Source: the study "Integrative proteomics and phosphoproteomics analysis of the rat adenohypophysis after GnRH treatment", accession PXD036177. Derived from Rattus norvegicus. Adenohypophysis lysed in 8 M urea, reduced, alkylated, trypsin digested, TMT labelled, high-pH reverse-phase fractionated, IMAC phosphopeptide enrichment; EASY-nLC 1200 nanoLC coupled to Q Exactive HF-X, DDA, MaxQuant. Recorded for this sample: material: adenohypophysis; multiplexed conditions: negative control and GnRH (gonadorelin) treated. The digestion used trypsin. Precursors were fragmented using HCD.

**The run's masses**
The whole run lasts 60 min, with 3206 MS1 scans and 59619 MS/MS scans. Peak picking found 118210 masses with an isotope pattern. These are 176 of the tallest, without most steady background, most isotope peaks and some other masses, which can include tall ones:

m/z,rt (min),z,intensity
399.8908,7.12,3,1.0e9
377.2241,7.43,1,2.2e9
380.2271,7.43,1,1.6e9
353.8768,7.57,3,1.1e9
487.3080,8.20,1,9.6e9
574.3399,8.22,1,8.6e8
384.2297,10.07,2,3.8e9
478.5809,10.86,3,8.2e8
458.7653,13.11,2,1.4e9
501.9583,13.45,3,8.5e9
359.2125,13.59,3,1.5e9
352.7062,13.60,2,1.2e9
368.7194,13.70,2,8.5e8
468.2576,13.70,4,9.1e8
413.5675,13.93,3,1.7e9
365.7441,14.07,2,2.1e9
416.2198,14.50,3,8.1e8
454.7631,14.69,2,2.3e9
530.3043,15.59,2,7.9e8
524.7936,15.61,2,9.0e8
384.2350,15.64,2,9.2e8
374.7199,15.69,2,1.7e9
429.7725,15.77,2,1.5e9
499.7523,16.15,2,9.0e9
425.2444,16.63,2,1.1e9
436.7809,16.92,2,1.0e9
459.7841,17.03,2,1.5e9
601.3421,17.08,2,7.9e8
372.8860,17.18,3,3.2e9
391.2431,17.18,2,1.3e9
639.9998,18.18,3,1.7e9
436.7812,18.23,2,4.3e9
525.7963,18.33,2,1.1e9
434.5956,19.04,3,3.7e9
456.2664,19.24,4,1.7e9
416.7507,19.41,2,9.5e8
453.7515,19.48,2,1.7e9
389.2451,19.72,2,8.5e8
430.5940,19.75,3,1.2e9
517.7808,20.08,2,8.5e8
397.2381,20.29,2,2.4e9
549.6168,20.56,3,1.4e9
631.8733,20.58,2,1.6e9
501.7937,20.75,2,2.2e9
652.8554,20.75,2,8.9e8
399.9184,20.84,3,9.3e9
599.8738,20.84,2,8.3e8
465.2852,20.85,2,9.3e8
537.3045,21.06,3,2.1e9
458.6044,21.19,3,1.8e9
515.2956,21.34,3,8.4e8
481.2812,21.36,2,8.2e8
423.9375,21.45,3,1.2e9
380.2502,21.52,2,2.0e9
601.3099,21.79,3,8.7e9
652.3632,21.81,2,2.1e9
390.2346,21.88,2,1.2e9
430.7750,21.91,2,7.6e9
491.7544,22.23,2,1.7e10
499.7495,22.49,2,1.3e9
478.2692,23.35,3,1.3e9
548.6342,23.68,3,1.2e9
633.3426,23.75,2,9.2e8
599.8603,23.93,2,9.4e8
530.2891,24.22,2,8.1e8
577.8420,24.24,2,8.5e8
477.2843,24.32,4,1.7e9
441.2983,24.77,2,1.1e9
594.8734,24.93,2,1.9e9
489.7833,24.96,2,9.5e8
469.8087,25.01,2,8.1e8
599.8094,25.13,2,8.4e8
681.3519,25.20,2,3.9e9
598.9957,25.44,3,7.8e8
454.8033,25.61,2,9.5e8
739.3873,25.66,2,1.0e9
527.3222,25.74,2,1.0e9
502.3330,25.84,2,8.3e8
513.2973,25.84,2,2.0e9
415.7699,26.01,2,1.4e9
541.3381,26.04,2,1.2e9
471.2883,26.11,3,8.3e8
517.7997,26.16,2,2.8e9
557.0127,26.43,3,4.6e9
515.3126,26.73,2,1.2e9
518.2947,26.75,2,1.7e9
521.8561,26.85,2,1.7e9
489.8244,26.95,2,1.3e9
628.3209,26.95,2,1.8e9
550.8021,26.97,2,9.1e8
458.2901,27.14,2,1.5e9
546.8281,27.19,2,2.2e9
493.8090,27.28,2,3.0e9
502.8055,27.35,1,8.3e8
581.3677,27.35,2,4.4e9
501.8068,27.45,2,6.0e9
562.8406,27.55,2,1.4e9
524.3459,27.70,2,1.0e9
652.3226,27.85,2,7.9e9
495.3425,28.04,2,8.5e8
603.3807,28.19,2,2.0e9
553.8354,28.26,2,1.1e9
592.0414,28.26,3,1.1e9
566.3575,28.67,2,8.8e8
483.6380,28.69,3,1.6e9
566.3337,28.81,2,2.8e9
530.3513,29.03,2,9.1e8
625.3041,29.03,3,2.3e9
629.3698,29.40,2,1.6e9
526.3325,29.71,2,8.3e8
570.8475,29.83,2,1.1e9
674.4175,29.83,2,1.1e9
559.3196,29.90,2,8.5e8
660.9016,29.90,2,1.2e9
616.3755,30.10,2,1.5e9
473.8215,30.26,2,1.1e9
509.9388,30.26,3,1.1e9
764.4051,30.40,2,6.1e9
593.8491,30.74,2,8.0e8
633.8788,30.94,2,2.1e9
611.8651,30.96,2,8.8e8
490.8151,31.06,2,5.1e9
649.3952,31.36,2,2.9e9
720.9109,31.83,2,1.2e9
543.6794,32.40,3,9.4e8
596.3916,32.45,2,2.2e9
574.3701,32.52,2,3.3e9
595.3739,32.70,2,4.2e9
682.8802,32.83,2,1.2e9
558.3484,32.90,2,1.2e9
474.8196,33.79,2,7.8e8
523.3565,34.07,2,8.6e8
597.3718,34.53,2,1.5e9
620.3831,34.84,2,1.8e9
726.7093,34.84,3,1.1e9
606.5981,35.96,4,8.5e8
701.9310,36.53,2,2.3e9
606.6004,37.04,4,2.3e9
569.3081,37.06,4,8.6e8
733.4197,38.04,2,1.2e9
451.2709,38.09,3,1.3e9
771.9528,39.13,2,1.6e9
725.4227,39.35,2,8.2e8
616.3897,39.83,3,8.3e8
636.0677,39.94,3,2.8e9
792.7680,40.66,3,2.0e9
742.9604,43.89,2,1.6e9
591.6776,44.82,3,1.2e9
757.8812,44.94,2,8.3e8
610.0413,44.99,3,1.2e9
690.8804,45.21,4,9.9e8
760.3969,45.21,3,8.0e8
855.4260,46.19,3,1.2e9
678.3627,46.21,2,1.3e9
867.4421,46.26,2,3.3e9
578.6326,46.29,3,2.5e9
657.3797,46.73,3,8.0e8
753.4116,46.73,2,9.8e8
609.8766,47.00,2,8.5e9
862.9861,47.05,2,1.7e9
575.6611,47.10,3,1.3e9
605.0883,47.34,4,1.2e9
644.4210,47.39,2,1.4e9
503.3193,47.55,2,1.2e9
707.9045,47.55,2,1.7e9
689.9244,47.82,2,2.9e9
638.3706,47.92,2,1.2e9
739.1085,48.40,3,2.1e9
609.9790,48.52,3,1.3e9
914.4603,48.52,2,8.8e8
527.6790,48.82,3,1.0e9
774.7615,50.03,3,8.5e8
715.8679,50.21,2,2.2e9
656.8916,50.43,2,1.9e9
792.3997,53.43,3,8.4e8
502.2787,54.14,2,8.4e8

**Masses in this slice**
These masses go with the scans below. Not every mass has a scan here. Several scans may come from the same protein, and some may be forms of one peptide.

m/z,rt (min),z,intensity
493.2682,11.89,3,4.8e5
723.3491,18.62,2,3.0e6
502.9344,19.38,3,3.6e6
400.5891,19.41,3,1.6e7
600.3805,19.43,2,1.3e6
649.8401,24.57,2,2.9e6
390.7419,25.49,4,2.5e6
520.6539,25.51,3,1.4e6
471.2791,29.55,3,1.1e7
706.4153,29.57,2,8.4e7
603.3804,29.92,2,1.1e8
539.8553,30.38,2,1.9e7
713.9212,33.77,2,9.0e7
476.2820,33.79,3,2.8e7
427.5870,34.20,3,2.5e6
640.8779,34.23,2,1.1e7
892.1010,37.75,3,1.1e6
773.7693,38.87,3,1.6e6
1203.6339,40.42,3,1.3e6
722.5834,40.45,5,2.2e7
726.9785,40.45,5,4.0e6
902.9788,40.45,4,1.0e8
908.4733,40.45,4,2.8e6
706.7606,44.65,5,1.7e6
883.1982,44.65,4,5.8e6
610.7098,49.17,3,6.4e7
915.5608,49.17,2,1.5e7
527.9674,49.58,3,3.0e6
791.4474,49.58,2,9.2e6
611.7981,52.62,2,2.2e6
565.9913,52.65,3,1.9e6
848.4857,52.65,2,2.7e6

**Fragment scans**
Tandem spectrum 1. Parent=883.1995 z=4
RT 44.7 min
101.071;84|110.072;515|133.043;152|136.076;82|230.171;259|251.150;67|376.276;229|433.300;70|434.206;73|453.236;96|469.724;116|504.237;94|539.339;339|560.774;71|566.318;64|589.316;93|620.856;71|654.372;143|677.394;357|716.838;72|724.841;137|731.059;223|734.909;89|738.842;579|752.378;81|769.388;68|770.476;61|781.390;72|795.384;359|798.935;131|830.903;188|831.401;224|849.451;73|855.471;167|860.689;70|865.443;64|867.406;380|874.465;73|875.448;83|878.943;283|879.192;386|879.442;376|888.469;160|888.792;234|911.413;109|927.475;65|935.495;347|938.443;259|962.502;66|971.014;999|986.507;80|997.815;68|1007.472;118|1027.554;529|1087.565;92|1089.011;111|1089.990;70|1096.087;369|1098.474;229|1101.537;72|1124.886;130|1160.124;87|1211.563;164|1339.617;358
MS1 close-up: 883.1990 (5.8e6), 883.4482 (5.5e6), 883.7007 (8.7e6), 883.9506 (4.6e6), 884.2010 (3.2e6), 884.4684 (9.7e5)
Top candidate: (tmt)-TSGNYDAC(cam)LQHLAC(cam)LQDINK(tmt)DDYK(tmt)
Chance of being right: 99%
From: CCR4-NOT transcription complex subunit 10 (Cnot10, Q5XIA4)
Peaks accounted for:
y_1: 376.276
y_2: 539.339
y_3: 654.372
y_4: 769.388
y_6 2+: 620.856
y_7 2+: 677.394
y_8 2+: 734.909
y_9 2+: 798.935
y_11 2+: 935.495
y_12 2+: 971.014
y_13 2+: 1027.554
y_14 2+: 1096.087
y_14 3+: 731.059
y_15 2+: 1160.124
y_18 3+: 888.469
b_4: 589.316
b_5: 752.378
b_6: 867.406
b_7: 938.443
b_8: 1098.474
b_9: 1211.563
b_10: 1339.617
b_11 2+: 738.842
b_12 2+: 795.384
b_13 2+: 830.903
b_17 2+: 1089.011
b_22 3+: 997.815
y_12-NH3 2+: 962.502
y_14-NH3 2+: 1087.565
prec-NH3 4+: 878.943
internal HL: 251.150
immonium Q: 101.071
immonium H: 110.072
immonium C(cam): 133.043
immonium Y: 136.076
cleaved tag: 230.171
b_13 2+ isotope: 831.401
prec-NH3 4+ isotope: 879.192
prec-NH3 4+ 2nd isotope: 879.442

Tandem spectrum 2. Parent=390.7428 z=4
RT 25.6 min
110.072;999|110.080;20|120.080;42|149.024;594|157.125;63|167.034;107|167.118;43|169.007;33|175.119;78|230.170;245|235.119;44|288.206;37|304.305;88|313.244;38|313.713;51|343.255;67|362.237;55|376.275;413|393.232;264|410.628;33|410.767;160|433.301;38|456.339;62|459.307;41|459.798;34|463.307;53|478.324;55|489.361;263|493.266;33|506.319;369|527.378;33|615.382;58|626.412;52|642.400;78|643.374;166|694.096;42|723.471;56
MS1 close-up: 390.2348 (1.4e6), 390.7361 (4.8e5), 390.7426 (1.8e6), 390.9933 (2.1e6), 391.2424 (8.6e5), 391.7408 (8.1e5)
Top candidate: (tmt)-YLHPPPHLK(tmt)
Chance of being right: 99%
From: Muscleblind-like protein 1 (Mbnl1, A0A8I6B1J2)
Peaks accounted for:
y_1: 376.275
y_2: 489.361
y_3: 626.412
y_3 2+: 313.713
y_4: 723.471
y_4 2+: 362.237
y_5 2+: 410.767
b_1: 393.232
b_2: 506.319
b_3: 643.374
a_2: 478.324
a_3: 615.382
internal HP: 235.119
immonium H: 110.072
cleaved tag: 230.170

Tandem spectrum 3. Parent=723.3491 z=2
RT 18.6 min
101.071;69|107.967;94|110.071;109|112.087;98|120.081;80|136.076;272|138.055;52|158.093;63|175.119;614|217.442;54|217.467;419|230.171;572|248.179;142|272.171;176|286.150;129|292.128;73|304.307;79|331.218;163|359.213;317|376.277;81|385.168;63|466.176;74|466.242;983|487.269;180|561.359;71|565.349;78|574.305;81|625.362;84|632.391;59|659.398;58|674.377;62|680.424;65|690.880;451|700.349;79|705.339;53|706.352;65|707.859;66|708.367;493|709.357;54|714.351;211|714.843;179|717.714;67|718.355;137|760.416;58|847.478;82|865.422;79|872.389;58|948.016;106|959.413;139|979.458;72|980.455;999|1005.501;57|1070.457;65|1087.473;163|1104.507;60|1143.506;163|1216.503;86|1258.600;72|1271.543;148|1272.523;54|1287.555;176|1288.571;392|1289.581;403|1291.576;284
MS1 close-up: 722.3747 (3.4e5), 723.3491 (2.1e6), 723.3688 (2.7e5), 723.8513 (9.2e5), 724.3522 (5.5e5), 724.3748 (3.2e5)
Top candidate: (tmt)-EQSGSFDYQR
Chance of being right: 99%
From: DENN domain containing 1A (Dennd1a, A0ABK0LPF5)
Peaks accounted for:
y_1: 175.119
y_3: 466.242
y_7: 872.389
y_8: 959.413
y_9: 1087.473
b_1: 359.213
b_2: 487.269
b_3: 574.305
b_5: 718.355
b_6: 865.422
b_7: 980.455
b_8: 1143.506
y_1-NH3: 158.093
y_2-NH3: 286.150
y_9-NH3: 1070.457
b_5-H2O: 700.349
a_1: 331.218
prec-H2O 2+: 714.351
prec-NH3 2+: 714.843
internal YQ: 292.128
immonium Q: 101.071
immonium R-NH3: 112.087
immonium F: 120.081
immonium Y: 136.076
cleaved tag: 230.171

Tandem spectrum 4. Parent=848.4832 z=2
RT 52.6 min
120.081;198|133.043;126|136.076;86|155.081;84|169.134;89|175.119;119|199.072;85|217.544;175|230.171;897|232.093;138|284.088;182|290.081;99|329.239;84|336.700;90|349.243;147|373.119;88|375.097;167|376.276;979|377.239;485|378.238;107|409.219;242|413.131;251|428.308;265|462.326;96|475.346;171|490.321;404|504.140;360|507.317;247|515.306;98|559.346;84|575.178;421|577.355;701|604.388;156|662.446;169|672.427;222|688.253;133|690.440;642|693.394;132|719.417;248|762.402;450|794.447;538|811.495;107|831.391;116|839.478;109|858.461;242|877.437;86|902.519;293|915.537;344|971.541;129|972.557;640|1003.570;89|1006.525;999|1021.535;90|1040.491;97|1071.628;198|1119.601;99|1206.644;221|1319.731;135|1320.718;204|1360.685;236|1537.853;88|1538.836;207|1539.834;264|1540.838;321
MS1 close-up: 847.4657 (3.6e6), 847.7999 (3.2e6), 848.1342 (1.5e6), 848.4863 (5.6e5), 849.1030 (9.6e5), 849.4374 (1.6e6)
Top candidate: (tmt)-FLSLPDTWMK(tmt)
Chance of being right: 99%
From: Cell division cycle 23 (Cdc23, A0A8I6AB31)
Peaks accounted for:
y_1: 376.276
y_2: 507.317
y_3: 693.394
y_4: 794.447
y_6: 1006.525
y_7: 1119.601
y_8: 1206.644
y_9: 1319.731
b_1: 377.239
b_2: 490.321
b_3: 577.355
b_4: 690.440
b_6: 902.519
b_7: 1003.570
b_3-H2O: 559.346
b_4-H2O: 672.427
a_1: 349.243
a_2: 462.326
a_4: 662.446
prec-H2O 2+: 839.478
immonium F: 120.081
cleaved tag: 230.171

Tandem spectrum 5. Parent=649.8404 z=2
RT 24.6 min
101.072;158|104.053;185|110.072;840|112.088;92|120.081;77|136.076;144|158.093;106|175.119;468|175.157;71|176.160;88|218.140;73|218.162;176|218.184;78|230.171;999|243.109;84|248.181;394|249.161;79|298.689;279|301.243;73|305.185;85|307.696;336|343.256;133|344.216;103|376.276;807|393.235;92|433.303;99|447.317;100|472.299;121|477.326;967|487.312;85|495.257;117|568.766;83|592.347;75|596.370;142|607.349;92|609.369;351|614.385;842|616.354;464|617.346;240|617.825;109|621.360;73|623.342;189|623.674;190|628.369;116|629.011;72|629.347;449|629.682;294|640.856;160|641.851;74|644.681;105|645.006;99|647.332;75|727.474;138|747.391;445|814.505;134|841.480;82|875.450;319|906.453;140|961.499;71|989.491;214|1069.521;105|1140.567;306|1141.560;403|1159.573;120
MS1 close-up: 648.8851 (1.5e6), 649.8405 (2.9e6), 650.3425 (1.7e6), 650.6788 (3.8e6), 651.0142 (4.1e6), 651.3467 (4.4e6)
Top candidate: no reliable match

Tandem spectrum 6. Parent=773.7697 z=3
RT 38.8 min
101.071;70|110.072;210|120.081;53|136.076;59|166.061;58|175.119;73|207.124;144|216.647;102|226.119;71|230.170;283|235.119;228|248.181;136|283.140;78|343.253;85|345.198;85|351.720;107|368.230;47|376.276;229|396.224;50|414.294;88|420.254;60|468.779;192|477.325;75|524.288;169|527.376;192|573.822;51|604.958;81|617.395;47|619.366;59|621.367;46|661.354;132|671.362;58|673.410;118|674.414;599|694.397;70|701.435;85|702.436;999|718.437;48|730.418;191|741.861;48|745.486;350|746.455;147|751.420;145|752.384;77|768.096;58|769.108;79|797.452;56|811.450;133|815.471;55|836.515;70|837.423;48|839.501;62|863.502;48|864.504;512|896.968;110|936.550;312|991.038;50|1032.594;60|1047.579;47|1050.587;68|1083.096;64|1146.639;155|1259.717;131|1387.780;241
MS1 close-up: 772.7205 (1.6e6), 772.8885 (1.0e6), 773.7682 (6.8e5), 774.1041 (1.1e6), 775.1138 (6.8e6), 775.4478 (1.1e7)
Top candidate: (tmt)-ALLPPGAEGPHGQFVQDK(tmt)
Chance of being right: 80%
Could also be: something unlisted (confidence 20%)
From: Carbonyl reductase [NADPH] 1 (Cbr1, P47727), if the peptide is right
Peaks accounted for:
y_1: 376.276
y_3: 619.366
y_4: 718.437
y_7: 1050.587
y_10 2+: 671.362
y_15 2+: 896.968
b_2: 414.294
b_3: 527.376
prec-NH3 3+: 768.096
immonium Q: 101.071
immonium H: 110.072
immonium F: 120.081
cleaved tag: 230.170

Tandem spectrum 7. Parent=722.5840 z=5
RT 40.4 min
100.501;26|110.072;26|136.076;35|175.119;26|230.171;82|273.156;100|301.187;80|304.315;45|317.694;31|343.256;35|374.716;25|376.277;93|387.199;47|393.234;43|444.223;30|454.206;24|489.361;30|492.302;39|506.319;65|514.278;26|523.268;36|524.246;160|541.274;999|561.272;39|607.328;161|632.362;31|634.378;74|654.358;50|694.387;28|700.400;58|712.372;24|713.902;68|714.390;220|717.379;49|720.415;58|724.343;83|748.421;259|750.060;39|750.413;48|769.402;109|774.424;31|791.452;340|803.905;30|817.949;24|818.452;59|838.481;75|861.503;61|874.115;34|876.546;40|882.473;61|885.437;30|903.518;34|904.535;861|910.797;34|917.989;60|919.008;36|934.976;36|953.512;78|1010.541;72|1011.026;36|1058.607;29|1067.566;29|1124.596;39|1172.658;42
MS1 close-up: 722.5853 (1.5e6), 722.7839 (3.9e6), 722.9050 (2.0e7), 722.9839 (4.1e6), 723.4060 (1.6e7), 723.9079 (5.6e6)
Top candidate: (tmt)-IYQNIQDGSLDLNAAESGVQHK(tmt)PSAPQGGR
Chance of being right: 99%
From: Ras-related protein Rab-14 (Rab14, P61107)
Peaks accounted for:
y_1: 175.119
y_5: 514.278
y_8: 769.402
y_10 2+: 632.362
y_14 2+: 817.949
y_15 2+: 882.473
y_16 2+: 917.989
y_17 2+: 953.512
y_18 2+: 1010.541
y_20 2+: 1124.596
y_20 3+: 750.060
y_24 3+: 874.115
b_1: 343.256
b_2: 506.319
b_3: 634.378
b_4: 748.421
b_5: 861.503
immonium H: 110.072
immonium Y: 136.076
cleaved tag: 230.171

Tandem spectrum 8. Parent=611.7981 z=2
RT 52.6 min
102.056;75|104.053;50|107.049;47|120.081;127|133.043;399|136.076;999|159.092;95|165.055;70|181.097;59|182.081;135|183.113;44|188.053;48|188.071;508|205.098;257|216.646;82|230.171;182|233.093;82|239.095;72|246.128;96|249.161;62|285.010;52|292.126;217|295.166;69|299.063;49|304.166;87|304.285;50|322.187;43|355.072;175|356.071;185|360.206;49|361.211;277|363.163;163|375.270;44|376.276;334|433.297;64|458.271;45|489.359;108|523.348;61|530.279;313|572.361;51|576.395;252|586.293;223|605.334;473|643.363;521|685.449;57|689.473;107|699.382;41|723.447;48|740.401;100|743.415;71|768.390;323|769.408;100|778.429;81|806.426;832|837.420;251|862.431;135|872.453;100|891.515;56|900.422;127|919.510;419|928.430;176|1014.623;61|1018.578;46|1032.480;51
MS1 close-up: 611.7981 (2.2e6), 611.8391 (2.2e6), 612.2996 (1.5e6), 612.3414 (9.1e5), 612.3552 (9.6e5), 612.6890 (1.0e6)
Top candidate: (tmt)-MPFYC(cam)LY
Chance of being right: 98%
From: Cell division cycle 23 (Cdc23, A0A8I6AB31)
Peaks accounted for:
y_1: 182.081
y_2: 295.166
b_1: 361.211
b_2: 458.271
b_3: 605.334
b_4: 768.390
b_5: 928.430
a_4: 740.401
immonium M: 104.053
immonium F: 120.081
immonium C(cam): 133.043
immonium Y: 136.076
cleaved tag: 230.171

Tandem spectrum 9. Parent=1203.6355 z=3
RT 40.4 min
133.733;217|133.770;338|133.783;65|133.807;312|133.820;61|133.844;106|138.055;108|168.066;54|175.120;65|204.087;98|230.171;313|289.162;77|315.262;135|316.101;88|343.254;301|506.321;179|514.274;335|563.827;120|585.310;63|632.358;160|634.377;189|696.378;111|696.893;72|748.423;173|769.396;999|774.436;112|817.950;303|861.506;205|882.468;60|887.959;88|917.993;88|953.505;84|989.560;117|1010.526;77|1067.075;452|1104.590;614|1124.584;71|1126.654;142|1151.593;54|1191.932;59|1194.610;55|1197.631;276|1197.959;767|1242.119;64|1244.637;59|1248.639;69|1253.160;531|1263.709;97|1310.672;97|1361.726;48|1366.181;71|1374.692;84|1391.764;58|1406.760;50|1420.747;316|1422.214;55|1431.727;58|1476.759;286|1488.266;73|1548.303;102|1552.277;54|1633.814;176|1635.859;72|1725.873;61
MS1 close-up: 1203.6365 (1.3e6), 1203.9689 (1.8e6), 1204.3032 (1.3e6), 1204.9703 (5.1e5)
The same neutral mass as scan 7, in a different charge state and at about the same time. The peaks in common include scan 7's y_8, y_10 2+, y_14 2+, y_15 2+, y_16 2+, y_17 2+, y_18 2+ and y_20 2+.
Top candidate: (tmt)-IYQNIQDGSLDLNAAESGVQHK(tmt)PSAPQGGR
Chance of being right: 99%
From: Ras-related protein Rab-14 (Rab14, P61107)
Peaks accounted for:
y_1: 175.120
y_3: 289.162
y_5: 514.274
y_6: 585.310
y_8: 769.396
y_9: 1126.654
y_9 2+: 563.827
y_10: 1263.709
y_10 2+: 632.358
y_11: 1391.764
y_11 2+: 696.378
y_13 2+: 774.436
y_14 2+: 817.950
y_15 2+: 882.468
y_16 2+: 917.993
y_17 2+: 953.505
y_18 2+: 1010.526
y_19 2+: 1067.075
y_20 2+: 1124.584
y_23 2+: 1253.160
y_24 2+: 1310.672
y_25 2+: 1374.692
y_27 2+: 1488.266
y_28 2+: 1552.277
y_29 2+: 1633.814
b_1: 343.254
b_2: 506.321
b_3: 634.377
b_4: 748.423
b_5: 861.506
b_6: 989.560
b_7: 1104.590
b_9: 1248.639
b_10: 1361.726
b_11: 1476.759
b_21 2+: 1242.119
b_22 2+: 1420.747
b_25 2+: 1548.303
y_23-NH3 2+: 1244.637
y_25-NH3 2+: 1366.181
y_26-H2O 2+: 1422.214
a_1: 315.262
prec-H2O 3+: 1197.631
prec-NH3 3+: 1197.959
cleaved tag: 230.171

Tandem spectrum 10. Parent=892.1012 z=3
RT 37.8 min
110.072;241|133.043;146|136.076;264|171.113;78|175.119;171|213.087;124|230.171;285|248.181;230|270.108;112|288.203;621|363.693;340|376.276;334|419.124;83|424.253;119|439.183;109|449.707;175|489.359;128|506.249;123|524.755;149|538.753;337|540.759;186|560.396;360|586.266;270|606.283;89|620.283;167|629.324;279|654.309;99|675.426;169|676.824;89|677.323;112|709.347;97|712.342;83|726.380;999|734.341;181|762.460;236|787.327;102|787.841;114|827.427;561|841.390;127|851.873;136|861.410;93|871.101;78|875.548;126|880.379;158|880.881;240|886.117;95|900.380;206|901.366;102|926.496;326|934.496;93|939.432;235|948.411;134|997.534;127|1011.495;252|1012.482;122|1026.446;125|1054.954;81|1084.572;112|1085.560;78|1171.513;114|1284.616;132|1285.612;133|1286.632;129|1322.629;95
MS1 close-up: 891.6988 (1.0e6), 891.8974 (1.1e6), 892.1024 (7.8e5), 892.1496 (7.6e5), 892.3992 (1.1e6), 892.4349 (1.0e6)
Top candidate: (tmt)-GHDDLGDHYLDC(cam)GDLSN(deam)ALK(tmt)
Chance of being right: 99%
From: COP9 signalosome complex subunit 1 (Gps1, P97834)
Peaks accounted for:
y_1: 376.276
y_2: 489.359
y_3: 560.396
y_4: 675.426
y_5: 762.460
y_6: 875.548
y_10: 1322.629
b_2: 424.253
b_4: 654.309
b_7: 939.432
b_8 2+: 538.753
b_9 2+: 620.283
b_10 2+: 676.824
b_11 2+: 734.341
b_14 2+: 900.380
immonium H: 110.072
immonium C(cam): 133.043
immonium Y: 136.076
cleaved tag: 230.171
b_10 2+ isotope: 677.323

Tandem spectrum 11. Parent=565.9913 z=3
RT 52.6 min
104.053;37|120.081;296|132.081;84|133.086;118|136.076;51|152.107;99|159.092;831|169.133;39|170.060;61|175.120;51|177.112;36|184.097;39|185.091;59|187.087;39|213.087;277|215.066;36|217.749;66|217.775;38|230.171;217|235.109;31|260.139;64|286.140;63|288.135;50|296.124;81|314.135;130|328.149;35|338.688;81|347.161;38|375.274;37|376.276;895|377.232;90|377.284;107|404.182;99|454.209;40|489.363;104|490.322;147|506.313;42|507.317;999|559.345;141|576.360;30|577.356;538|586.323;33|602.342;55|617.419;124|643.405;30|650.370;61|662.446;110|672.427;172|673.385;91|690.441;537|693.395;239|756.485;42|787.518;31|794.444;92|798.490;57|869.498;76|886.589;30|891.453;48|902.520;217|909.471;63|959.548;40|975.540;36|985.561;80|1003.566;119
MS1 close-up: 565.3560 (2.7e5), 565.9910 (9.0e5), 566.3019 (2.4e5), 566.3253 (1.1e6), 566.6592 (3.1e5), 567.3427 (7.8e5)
The same neutral mass as scan 4, at another charge and at about the same time. The peaks in common include that scan's b_3, b_4, b_6, b_7, y_1, y_2, y_3 and y_4.
Top candidate: (tmt)-FLSLPDTWMK(tmt)
Chance of being right: 99%
From: Cell division cycle 23 (Cdc23, A0A8I6AB31)
Peaks accounted for:
y_1: 376.276
y_2: 507.317
y_3: 693.395
y_4: 794.444
y_5: 909.471
b_2: 490.322
b_3: 577.356
b_4: 690.441
b_6: 902.520
b_7: 1003.566
y_3-NH3 2+: 338.688
y_5-H2O: 891.453
b_3-H2O: 559.345
b_4-H2O: 672.427
b_7-H2O: 985.561
a_4: 662.446
internal PD-CO: 185.091
internal PD: 213.087
internal TW-CO: 260.139
internal TW: 288.135
internal PDT-H2O: 296.124
internal PDT: 314.135
immonium M: 104.053
immonium F: 120.081
immonium W: 159.092
cleaved tag: 230.171

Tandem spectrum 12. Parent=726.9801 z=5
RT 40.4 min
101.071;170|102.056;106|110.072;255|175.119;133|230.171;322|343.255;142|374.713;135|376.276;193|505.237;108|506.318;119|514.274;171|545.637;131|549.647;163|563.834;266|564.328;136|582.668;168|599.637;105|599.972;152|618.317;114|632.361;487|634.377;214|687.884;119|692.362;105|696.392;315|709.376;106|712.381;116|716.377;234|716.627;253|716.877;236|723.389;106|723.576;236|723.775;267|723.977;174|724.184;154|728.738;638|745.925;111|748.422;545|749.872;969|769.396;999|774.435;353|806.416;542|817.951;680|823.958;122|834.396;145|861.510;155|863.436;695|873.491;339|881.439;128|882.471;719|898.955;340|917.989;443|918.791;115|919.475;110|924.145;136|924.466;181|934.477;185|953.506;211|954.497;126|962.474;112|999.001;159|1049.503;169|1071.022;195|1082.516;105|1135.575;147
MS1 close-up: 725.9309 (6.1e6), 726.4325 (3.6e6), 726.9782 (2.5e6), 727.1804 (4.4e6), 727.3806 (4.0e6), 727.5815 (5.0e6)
Relative to scan 9, the neutral mass is about 21.98 Da heavier. The peaks in common include scan 9's y_9 2+, y_10 2+, y_11 2+, y_13 2+, y_14 2+, y_15 2+, y_16 2+ and y_17 2+. Moved by the same mass, divided by the ion's charge: that scan's y_20 2+ to 1135.575.
Top candidate: (tmt)-IYQNIQDGSLDLNAAESGVQHK(tmt)PSAPQGGR with a sodium ion in place of a proton (+21.982 Da) (unlocalised)
Chance of being right: 90%
From: Ras-related protein Rab-14 (Rab14, P61107)
Peaks accounted for:
y_1: 175.119
y_5: 514.274
y_8: 769.396
y_9 2+: 563.834
y_10 2+: 632.361
y_11 2+: 696.392
y_12 2+: 745.925
y_13 2+: 774.435
y_14 2+: 817.951
y_14 3+: 545.637
y_15 2+: 882.471
y_16 2+: 917.989
y_17 2+: 953.506
y_20 2+: 1135.575
y_24 3+: 881.439
b_1: 343.255
b_2: 506.318
b_3: 634.377
b_4: 748.422
b_5: 861.510
y_11-NH3 2+: 687.884
prec-NH3 5+: 723.576
immonium Q: 101.071
immonium E: 102.056
immonium H: 110.072
cleaved tag: 230.171
prec-NH3 5+ isotope: 723.775
prec-NH3 5+ 2nd isotope: 723.977
prec-NH3 5+ 3rd isotope: 724.184

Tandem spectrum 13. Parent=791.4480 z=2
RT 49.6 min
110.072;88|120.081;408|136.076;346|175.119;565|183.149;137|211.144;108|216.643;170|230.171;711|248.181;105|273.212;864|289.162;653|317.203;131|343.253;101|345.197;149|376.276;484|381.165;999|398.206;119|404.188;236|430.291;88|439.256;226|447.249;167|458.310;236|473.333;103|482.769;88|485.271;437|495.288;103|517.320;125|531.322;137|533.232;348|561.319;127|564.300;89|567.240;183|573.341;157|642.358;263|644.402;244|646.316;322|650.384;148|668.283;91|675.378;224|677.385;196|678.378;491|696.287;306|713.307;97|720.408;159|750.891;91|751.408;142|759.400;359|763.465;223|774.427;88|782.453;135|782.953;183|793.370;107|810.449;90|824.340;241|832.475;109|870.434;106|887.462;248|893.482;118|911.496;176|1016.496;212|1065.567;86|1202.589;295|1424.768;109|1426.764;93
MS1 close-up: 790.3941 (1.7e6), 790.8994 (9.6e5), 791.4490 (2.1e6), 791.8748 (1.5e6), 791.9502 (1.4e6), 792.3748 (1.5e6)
Top candidate: (tmt)-SLSPFAIAYLDR
Chance of being right: 90%
From: Transmembrane protein 214 (Tmem214, A1L1L2)
Peaks accounted for:
y_1: 175.119
y_9: 1065.567
b_1: 317.203
b_2: 430.291
b_3: 517.320
b_6: 832.475
prec-H2O 2+: 782.453
immonium F: 120.081
immonium Y: 136.076
cleaved tag: 230.171
prec-H2O 2+ isotope: 782.953

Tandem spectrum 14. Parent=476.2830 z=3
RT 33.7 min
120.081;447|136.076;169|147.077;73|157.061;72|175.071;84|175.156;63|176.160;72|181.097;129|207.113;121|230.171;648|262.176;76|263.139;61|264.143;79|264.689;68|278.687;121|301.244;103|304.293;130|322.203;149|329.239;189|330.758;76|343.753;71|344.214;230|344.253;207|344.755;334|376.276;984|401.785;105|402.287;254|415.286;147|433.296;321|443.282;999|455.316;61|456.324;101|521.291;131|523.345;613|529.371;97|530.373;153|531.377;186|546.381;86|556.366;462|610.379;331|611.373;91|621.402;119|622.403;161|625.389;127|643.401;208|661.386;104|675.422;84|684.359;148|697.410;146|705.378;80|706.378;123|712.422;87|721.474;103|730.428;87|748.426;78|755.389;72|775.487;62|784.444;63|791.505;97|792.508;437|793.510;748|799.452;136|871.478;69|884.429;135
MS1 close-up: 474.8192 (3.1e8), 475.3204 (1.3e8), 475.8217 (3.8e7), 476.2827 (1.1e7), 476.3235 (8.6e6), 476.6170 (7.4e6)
Top candidate: (tmt)-NVISSSSFK(tmt)
Chance of being right: 99%
From: COP9 signalosome complex subunit 1 (Gps1, P97834)
Peaks accounted for:
y_1: 376.276
y_2: 523.345
y_2 2+: 262.176
y_3: 610.379
y_4: 697.410
y_5: 784.444
y_6: 871.478
b_1: 344.214
b_2: 443.282
b_3: 556.366
b_4: 643.401
b_5: 730.428
b_4-H2O: 625.389
b_5-H2O: 712.422
b_6-H2O: 799.452
a_2: 415.286
internal SS-CO: 147.077
internal SS-H2O: 157.061
internal SS: 175.071
immonium F: 120.081
cleaved tag: 230.171

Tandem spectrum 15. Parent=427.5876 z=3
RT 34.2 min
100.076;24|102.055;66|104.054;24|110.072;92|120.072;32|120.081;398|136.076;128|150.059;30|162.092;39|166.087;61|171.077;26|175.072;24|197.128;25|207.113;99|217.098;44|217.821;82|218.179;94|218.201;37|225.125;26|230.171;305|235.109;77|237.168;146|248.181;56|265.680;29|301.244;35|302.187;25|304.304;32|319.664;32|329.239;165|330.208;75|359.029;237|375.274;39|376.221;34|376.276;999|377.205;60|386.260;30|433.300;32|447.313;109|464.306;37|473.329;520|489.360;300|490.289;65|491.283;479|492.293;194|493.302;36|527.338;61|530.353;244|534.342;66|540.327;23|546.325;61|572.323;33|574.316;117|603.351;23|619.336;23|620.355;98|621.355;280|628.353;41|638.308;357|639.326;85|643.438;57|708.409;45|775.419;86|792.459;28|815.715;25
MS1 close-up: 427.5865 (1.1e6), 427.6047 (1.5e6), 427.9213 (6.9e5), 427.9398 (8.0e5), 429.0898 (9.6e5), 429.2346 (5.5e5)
Top candidate: (tmt)-GFGM(ox)IGPK(tmt)
Chance of being right: 95%
From: Transmembrane protein 214 (Tmem214, A1L1L2)
Peaks accounted for:
y_1: 376.276
y_2: 473.329
y_2 2+: 237.168
y_3: 530.353
y_3 2+: 265.680
y_4: 643.438
b_3: 491.283
b_4-CH4SO: 574.316
immonium M: 104.054
immonium F: 120.081
cleaved tag: 230.171

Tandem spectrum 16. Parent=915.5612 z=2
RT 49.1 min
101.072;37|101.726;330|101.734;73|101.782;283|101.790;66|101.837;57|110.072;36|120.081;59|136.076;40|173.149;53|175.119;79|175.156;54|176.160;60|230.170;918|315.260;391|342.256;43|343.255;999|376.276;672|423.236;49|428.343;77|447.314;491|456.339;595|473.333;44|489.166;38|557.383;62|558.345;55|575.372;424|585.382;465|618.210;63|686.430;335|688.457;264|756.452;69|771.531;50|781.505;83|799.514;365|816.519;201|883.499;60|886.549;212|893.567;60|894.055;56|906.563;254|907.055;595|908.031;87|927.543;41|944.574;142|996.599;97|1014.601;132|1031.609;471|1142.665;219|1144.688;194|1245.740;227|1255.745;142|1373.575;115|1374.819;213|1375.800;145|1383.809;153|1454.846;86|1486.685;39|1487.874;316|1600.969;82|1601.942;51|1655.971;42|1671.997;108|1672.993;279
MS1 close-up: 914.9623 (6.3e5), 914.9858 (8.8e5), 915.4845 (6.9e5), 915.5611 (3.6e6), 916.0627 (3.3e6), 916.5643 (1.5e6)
Top candidate: (tmt)-IIETLSQQLQAK(tmt)
Chance of being right: 99%
From: Prefoldin subunit 2 (Pfdn2, B0BN18)
Peaks accounted for:
y_1: 376.276
y_2: 447.314
y_3: 575.372
y_4: 688.457
y_5: 816.519
y_6: 944.574
y_7: 1031.609
y_8: 1144.688
y_9: 1245.740
y_11: 1487.874
b_1: 343.255
b_2: 456.339
b_3: 585.382
b_4: 686.430
b_5: 799.514
b_6: 886.549
b_7: 1014.601
b_8: 1142.665
b_9: 1255.745
b_10: 1383.809
b_11: 1454.846
y_3-NH3: 558.345
y_6-NH3: 927.543
b_5-H2O: 781.505
b_7-H2O: 996.599
a_1: 315.260
a_2: 428.343
a_3: 557.383
prec-H2O 2+: 906.563
prec-NH3 2+: 907.055
immonium Q: 101.072
cleaved tag: 230.170

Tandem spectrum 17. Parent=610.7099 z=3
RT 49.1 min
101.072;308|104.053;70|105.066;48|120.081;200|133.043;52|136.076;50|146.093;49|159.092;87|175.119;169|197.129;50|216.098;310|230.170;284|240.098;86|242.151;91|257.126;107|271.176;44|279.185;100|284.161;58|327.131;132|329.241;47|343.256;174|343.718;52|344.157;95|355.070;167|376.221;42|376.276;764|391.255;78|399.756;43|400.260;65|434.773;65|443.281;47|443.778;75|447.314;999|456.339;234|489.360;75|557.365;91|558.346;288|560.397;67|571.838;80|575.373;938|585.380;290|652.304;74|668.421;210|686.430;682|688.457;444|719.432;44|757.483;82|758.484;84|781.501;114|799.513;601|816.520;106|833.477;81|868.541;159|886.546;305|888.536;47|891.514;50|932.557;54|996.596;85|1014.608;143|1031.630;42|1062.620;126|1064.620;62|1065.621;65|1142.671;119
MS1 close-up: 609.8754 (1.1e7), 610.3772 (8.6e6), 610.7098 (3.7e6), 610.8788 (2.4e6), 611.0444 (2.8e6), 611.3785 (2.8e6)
The same neutral mass as scan 16, in a different charge state and at about the same time. Recurring here: that scan's b_6, b_7, b_8, y_1, y_2, y_3, y_4 and y_5.
Top candidate: (tmt)-IIETLSQQLQAK(tmt)
Chance of being right: 99%
From: Prefoldin subunit 2 (Pfdn2, B0BN18)
Peaks accounted for:
y_1: 376.276
y_2: 447.314
y_3: 575.373
y_4: 688.457
y_5: 816.520
b_1: 343.256
b_2: 456.339
b_3: 585.380
b_4: 686.430
b_5: 799.513
b_6: 886.546
b_7: 1014.608
b_8: 1142.671
y_3-H2O: 557.365
y_3-NH3: 558.346
b_4-H2O: 668.421
b_5-H2O: 781.501
b_6-H2O: 868.541
b_7-H2O: 996.596
internal SQ: 216.098
internal QL: 242.151
internal QQ: 257.126
internal SQQ: 344.157
immonium Q: 101.072
cleaved tag: 230.170

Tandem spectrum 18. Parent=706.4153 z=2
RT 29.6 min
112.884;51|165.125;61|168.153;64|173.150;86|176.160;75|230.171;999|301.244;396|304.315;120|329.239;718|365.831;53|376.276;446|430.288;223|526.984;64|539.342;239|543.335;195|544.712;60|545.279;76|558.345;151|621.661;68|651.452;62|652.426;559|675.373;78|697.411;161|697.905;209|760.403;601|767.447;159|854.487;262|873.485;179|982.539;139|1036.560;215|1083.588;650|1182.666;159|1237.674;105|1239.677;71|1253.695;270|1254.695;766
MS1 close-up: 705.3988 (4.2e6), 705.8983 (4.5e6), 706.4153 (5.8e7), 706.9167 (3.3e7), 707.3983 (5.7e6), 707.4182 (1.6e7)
Top candidate: (tmt)-VTQSDLYK(tmt)
Chance of being right: 99%
From: Tumor protein D54 (Tpd52l2, Q6PCT3)
Peaks accounted for:
y_1: 376.276
y_2: 539.342
y_3: 652.426
y_4: 767.447
y_5: 854.487
y_6: 982.539
y_7: 1083.588
b_1: 329.239
b_2: 430.288
b_3: 558.345
b_5: 760.403
b_6: 873.485
b_7: 1036.560
a_1: 301.244
prec-H2O 2+: 697.411
prec-NH3 2+: 697.905
cleaved tag: 230.171

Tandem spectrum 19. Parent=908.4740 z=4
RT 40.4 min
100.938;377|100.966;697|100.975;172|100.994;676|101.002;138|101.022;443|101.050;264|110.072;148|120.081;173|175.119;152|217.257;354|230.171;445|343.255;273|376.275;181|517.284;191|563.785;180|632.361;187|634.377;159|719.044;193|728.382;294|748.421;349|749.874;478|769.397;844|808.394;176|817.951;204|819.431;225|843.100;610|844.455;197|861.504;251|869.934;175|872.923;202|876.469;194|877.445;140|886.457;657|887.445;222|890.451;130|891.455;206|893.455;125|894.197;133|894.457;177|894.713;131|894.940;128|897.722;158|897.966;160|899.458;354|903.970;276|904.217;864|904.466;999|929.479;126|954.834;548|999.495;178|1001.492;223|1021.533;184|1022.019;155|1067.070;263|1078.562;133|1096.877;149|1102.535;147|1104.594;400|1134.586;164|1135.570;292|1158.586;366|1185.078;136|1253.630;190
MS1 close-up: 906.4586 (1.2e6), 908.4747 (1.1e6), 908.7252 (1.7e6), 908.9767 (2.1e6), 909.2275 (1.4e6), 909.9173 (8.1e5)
Top candidate: (tmt)-IYQNIQDGSLDLNAAESGVQHK(tmt)PSAPQGGR with a sodium ion in place of a proton (+21.982 Da); the site is not settled
Chance of being right: 40%
Could also be: something unlisted (confidence 60%)
From: Ras-related protein Rab-14 (Rab14, P61107), if the peptide is right
Peaks accounted for:
y_1: 175.119
y_8: 769.397
y_10 2+: 632.361
y_14 2+: 817.951
y_19 3+: 719.044
y_20 2+: 1135.570
y_23 3+: 843.100
y_29 3+: 1096.877
b_1: 343.255
b_3: 634.377
b_4: 748.421
b_5: 861.504
b_7: 1104.594
b_22 3+: 954.834
prec-H2O 4+: 903.970
prec-NH3 4+: 904.217
immonium H: 110.072
cleaved tag: 230.171
prec-NH3 4+ isotope: 904.466

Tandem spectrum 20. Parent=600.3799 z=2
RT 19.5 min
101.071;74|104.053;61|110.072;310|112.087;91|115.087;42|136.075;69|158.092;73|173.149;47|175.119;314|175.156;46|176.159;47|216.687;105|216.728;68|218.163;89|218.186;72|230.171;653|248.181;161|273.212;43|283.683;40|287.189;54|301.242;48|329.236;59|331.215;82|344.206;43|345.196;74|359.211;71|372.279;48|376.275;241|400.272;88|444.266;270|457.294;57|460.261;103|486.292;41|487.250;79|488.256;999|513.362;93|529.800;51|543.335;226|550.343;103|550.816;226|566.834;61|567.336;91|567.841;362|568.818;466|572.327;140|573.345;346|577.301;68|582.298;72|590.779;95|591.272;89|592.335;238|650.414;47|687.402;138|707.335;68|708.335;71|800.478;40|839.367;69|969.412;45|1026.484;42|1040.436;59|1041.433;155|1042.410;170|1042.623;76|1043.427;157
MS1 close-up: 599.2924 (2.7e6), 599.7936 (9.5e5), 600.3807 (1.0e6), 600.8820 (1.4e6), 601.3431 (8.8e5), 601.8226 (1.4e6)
Top candidate: (tmt)-GLLHSSK(tmt)
Chance of being right: 90%
From: Cell division cycle 23 (Cdc23, A0A8I6AB31)
Peaks accounted for:
y_1: 376.275
y_3: 550.343
y_4: 687.402
y_4 2+: 344.206
y_5: 800.478
y_6 2+: 457.294
b_1: 287.189
b_2: 400.272
b_3: 513.362
b_4: 650.414
a_2: 372.279
immonium H: 110.072
cleaved tag: 230.171

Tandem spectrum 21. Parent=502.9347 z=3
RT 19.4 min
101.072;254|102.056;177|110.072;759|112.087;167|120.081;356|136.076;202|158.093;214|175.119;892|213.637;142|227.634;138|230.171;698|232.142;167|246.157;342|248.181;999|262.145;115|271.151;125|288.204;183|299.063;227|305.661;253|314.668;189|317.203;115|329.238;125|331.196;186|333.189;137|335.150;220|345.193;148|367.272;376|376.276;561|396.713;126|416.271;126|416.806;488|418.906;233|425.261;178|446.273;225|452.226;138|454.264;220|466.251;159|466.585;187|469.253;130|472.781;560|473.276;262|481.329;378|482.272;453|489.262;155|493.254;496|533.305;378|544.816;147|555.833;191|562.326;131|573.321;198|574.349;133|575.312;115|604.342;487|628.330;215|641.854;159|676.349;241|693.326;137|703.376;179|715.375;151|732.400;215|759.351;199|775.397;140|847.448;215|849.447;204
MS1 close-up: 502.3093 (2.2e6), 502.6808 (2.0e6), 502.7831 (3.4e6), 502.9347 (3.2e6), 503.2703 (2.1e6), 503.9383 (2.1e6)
Top candidate: (tmt)-SHSSFQASLTGR
Chance of being right: 99%
From: Transmembrane protein 214 (Tmem214, A1L1L2)
Peaks accounted for:
y_1: 175.119
y_2: 232.142
y_3: 333.189
y_4: 446.273
y_5: 533.305
y_6: 604.342
y_7: 732.400
b_1: 317.203
b_2: 454.264
b_2 2+: 227.634
b_3 2+: 271.151
b_4: 628.330
b_4 2+: 314.668
b_5: 775.397
b_6 2+: 452.226
y_1-NH3: 158.093
y_7-NH3: 715.375
b_3-H2O 2+: 262.145
b_4-H2O 2+: 305.661
immonium Q: 101.072
immonium H: 110.072
immonium R-NH3: 112.087
immonium F: 120.081
cleaved tag: 230.171

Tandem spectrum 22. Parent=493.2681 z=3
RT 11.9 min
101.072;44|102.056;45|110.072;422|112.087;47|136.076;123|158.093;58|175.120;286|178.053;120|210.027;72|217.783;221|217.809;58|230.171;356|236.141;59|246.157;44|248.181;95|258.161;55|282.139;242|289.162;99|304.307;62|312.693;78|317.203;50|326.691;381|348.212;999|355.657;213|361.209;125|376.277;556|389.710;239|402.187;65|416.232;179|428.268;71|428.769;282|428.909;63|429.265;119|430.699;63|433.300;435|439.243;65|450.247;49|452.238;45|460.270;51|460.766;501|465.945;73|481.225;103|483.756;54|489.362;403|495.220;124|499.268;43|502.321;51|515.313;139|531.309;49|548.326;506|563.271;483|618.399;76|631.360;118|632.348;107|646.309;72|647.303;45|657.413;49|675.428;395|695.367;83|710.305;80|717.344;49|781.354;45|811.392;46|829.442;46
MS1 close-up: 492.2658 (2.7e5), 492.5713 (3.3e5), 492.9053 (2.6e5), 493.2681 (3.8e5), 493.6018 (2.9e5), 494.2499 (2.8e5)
Top candidate: (tmt)-ERHC(triox)GELK(tmt)
Chance of being right: 90%
From: Tumor protein D54 (Tpd52l2, Q6PCT3)
Peaks accounted for:
y_1: 376.277
y_2: 489.362
y_3: 618.399
y_4: 675.428
b_2: 515.313
b_2 2+: 258.161
b_3 2+: 326.691
b_4 2+: 402.187
b_5 2+: 430.699
b_6 2+: 495.220
y_4-H2O: 657.413
immonium E: 102.056
immonium H: 110.072
immonium R-NH3: 112.087
cleaved tag: 230.171

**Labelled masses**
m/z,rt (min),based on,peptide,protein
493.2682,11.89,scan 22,(tmt)-ERHC(triox)GELK(tmt),Tpd52l2
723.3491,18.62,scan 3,(tmt)-EQSGSFDYQR,Dennd1a
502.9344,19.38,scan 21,(tmt)-SHSSFQASLTGR,Tmem214
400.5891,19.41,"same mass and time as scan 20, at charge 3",(tmt)-GLLHSSK(tmt),Cdc23
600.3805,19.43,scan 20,(tmt)-GLLHSSK(tmt),Cdc23
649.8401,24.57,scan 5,unknown,-
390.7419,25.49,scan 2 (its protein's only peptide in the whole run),(tmt)-YLHPPPHLK(tmt),Mbnl1 (rests on one peptide)
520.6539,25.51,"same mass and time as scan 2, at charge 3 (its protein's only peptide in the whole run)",(tmt)-YLHPPPHLK(tmt),Mbnl1 (rests on one peptide)
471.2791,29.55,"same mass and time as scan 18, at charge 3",(tmt)-VTQSDLYK(tmt),Tpd52l2
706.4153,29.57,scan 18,(tmt)-VTQSDLYK(tmt),Tpd52l2
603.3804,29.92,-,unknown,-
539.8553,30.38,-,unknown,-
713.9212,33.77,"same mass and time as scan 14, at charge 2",(tmt)-NVISSSSFK(tmt),Gps1
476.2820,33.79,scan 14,(tmt)-NVISSSSFK(tmt),Gps1
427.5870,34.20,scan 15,(tmt)-GFGM(ox)IGPK(tmt),Tmem214
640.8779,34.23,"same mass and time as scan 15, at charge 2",(tmt)-GFGM(ox)IGPK(tmt),Tmem214
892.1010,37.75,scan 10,(tmt)-GHDDLGDHYLDC(cam)GDLSN(deam)ALK(tmt),Gps1
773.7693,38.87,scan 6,(tmt)-ALLPPGAEGPHGQFVQDK(tmt) (uncertain),"Cbr1, if the peptide is right"
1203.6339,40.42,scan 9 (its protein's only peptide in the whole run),(tmt)-IYQNIQDGSLDLNAAESGVQHK(tmt)PSAPQGGR,Rab14 (rests on one peptide)
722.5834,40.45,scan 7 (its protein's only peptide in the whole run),(tmt)-IYQNIQDGSLDLNAAESGVQHK(tmt)PSAPQGGR,Rab14 (rests on one peptide)
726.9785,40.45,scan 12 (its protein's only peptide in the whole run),(tmt)-IYQNIQDGSLDLNAAESGVQHK(tmt)PSAPQGGR with a sodium ion in place of a proton (+21.982 Da); the site is not settled,Rab14 (rests on one peptide)
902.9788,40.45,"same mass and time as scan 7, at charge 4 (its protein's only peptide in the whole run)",(tmt)-IYQNIQDGSLDLNAAESGVQHK(tmt)PSAPQGGR,Rab14 (rests on one peptide)
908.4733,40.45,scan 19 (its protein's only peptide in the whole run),"(tmt)-IYQNIQDGSLDLNAAESGVQHK(tmt)PSAPQGGR, carrying a sodium ion in place of a proton (+21.982 Da) at an undetermined site (only a guess)","Rab14, if the peptide is right (rests on one peptide)"
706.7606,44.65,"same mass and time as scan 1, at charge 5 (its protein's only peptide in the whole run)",(tmt)-TSGNYDAC(cam)LQHLAC(cam)LQDINK(tmt)DDYK(tmt),Cnot10 (rests on one peptide)
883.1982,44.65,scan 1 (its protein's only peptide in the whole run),(tmt)-TSGNYDAC(cam)LQHLAC(cam)LQDINK(tmt)DDYK(tmt),Cnot10 (rests on one peptide)
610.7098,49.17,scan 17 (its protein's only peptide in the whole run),(tmt)-IIETLSQQLQAK(tmt),Pfdn2 (rests on one peptide)
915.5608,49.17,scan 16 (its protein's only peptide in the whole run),(tmt)-IIETLSQQLQAK(tmt),Pfdn2 (rests on one peptide)
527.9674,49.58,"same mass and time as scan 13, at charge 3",(tmt)-SLSPFAIAYLDR,Tmem214
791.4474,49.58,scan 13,(tmt)-SLSPFAIAYLDR,Tmem214
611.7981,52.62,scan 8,(tmt)-MPFYC(cam)LY,Cdc23
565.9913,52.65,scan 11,(tmt)-FLSLPDTWMK(tmt),Cdc23
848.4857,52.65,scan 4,(tmt)-FLSLPDTWMK(tmt),Cdc23

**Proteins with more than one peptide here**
- Scans 4, 8, 11 and 20: 3 peptides of Cell division cycle 23 (Cdc23, A0A8I6AB31). These scans cover residues 47-53, 221-230 and 414-420 of its 597 residues.
- Scans 10 and 14: 2 peptides of COP9 signalosome complex subunit 1 (Gps1, P97834). These scans cover residues 144-163 and 289-297 of its 471 residues.
- Scans 13, 15 and 21: 3 peptides of Transmembrane protein 214 (Tmem214, A1L1L2). These scans cover residues 287-298, 309-316 and 501-512 of its 685 residues.
- Scans 18 and 22: 2 peptides of Tumor protein D54 (Tpd52l2, Q6PCT3). These scans cover residues 71-78 and 120-127 of its 220 residues.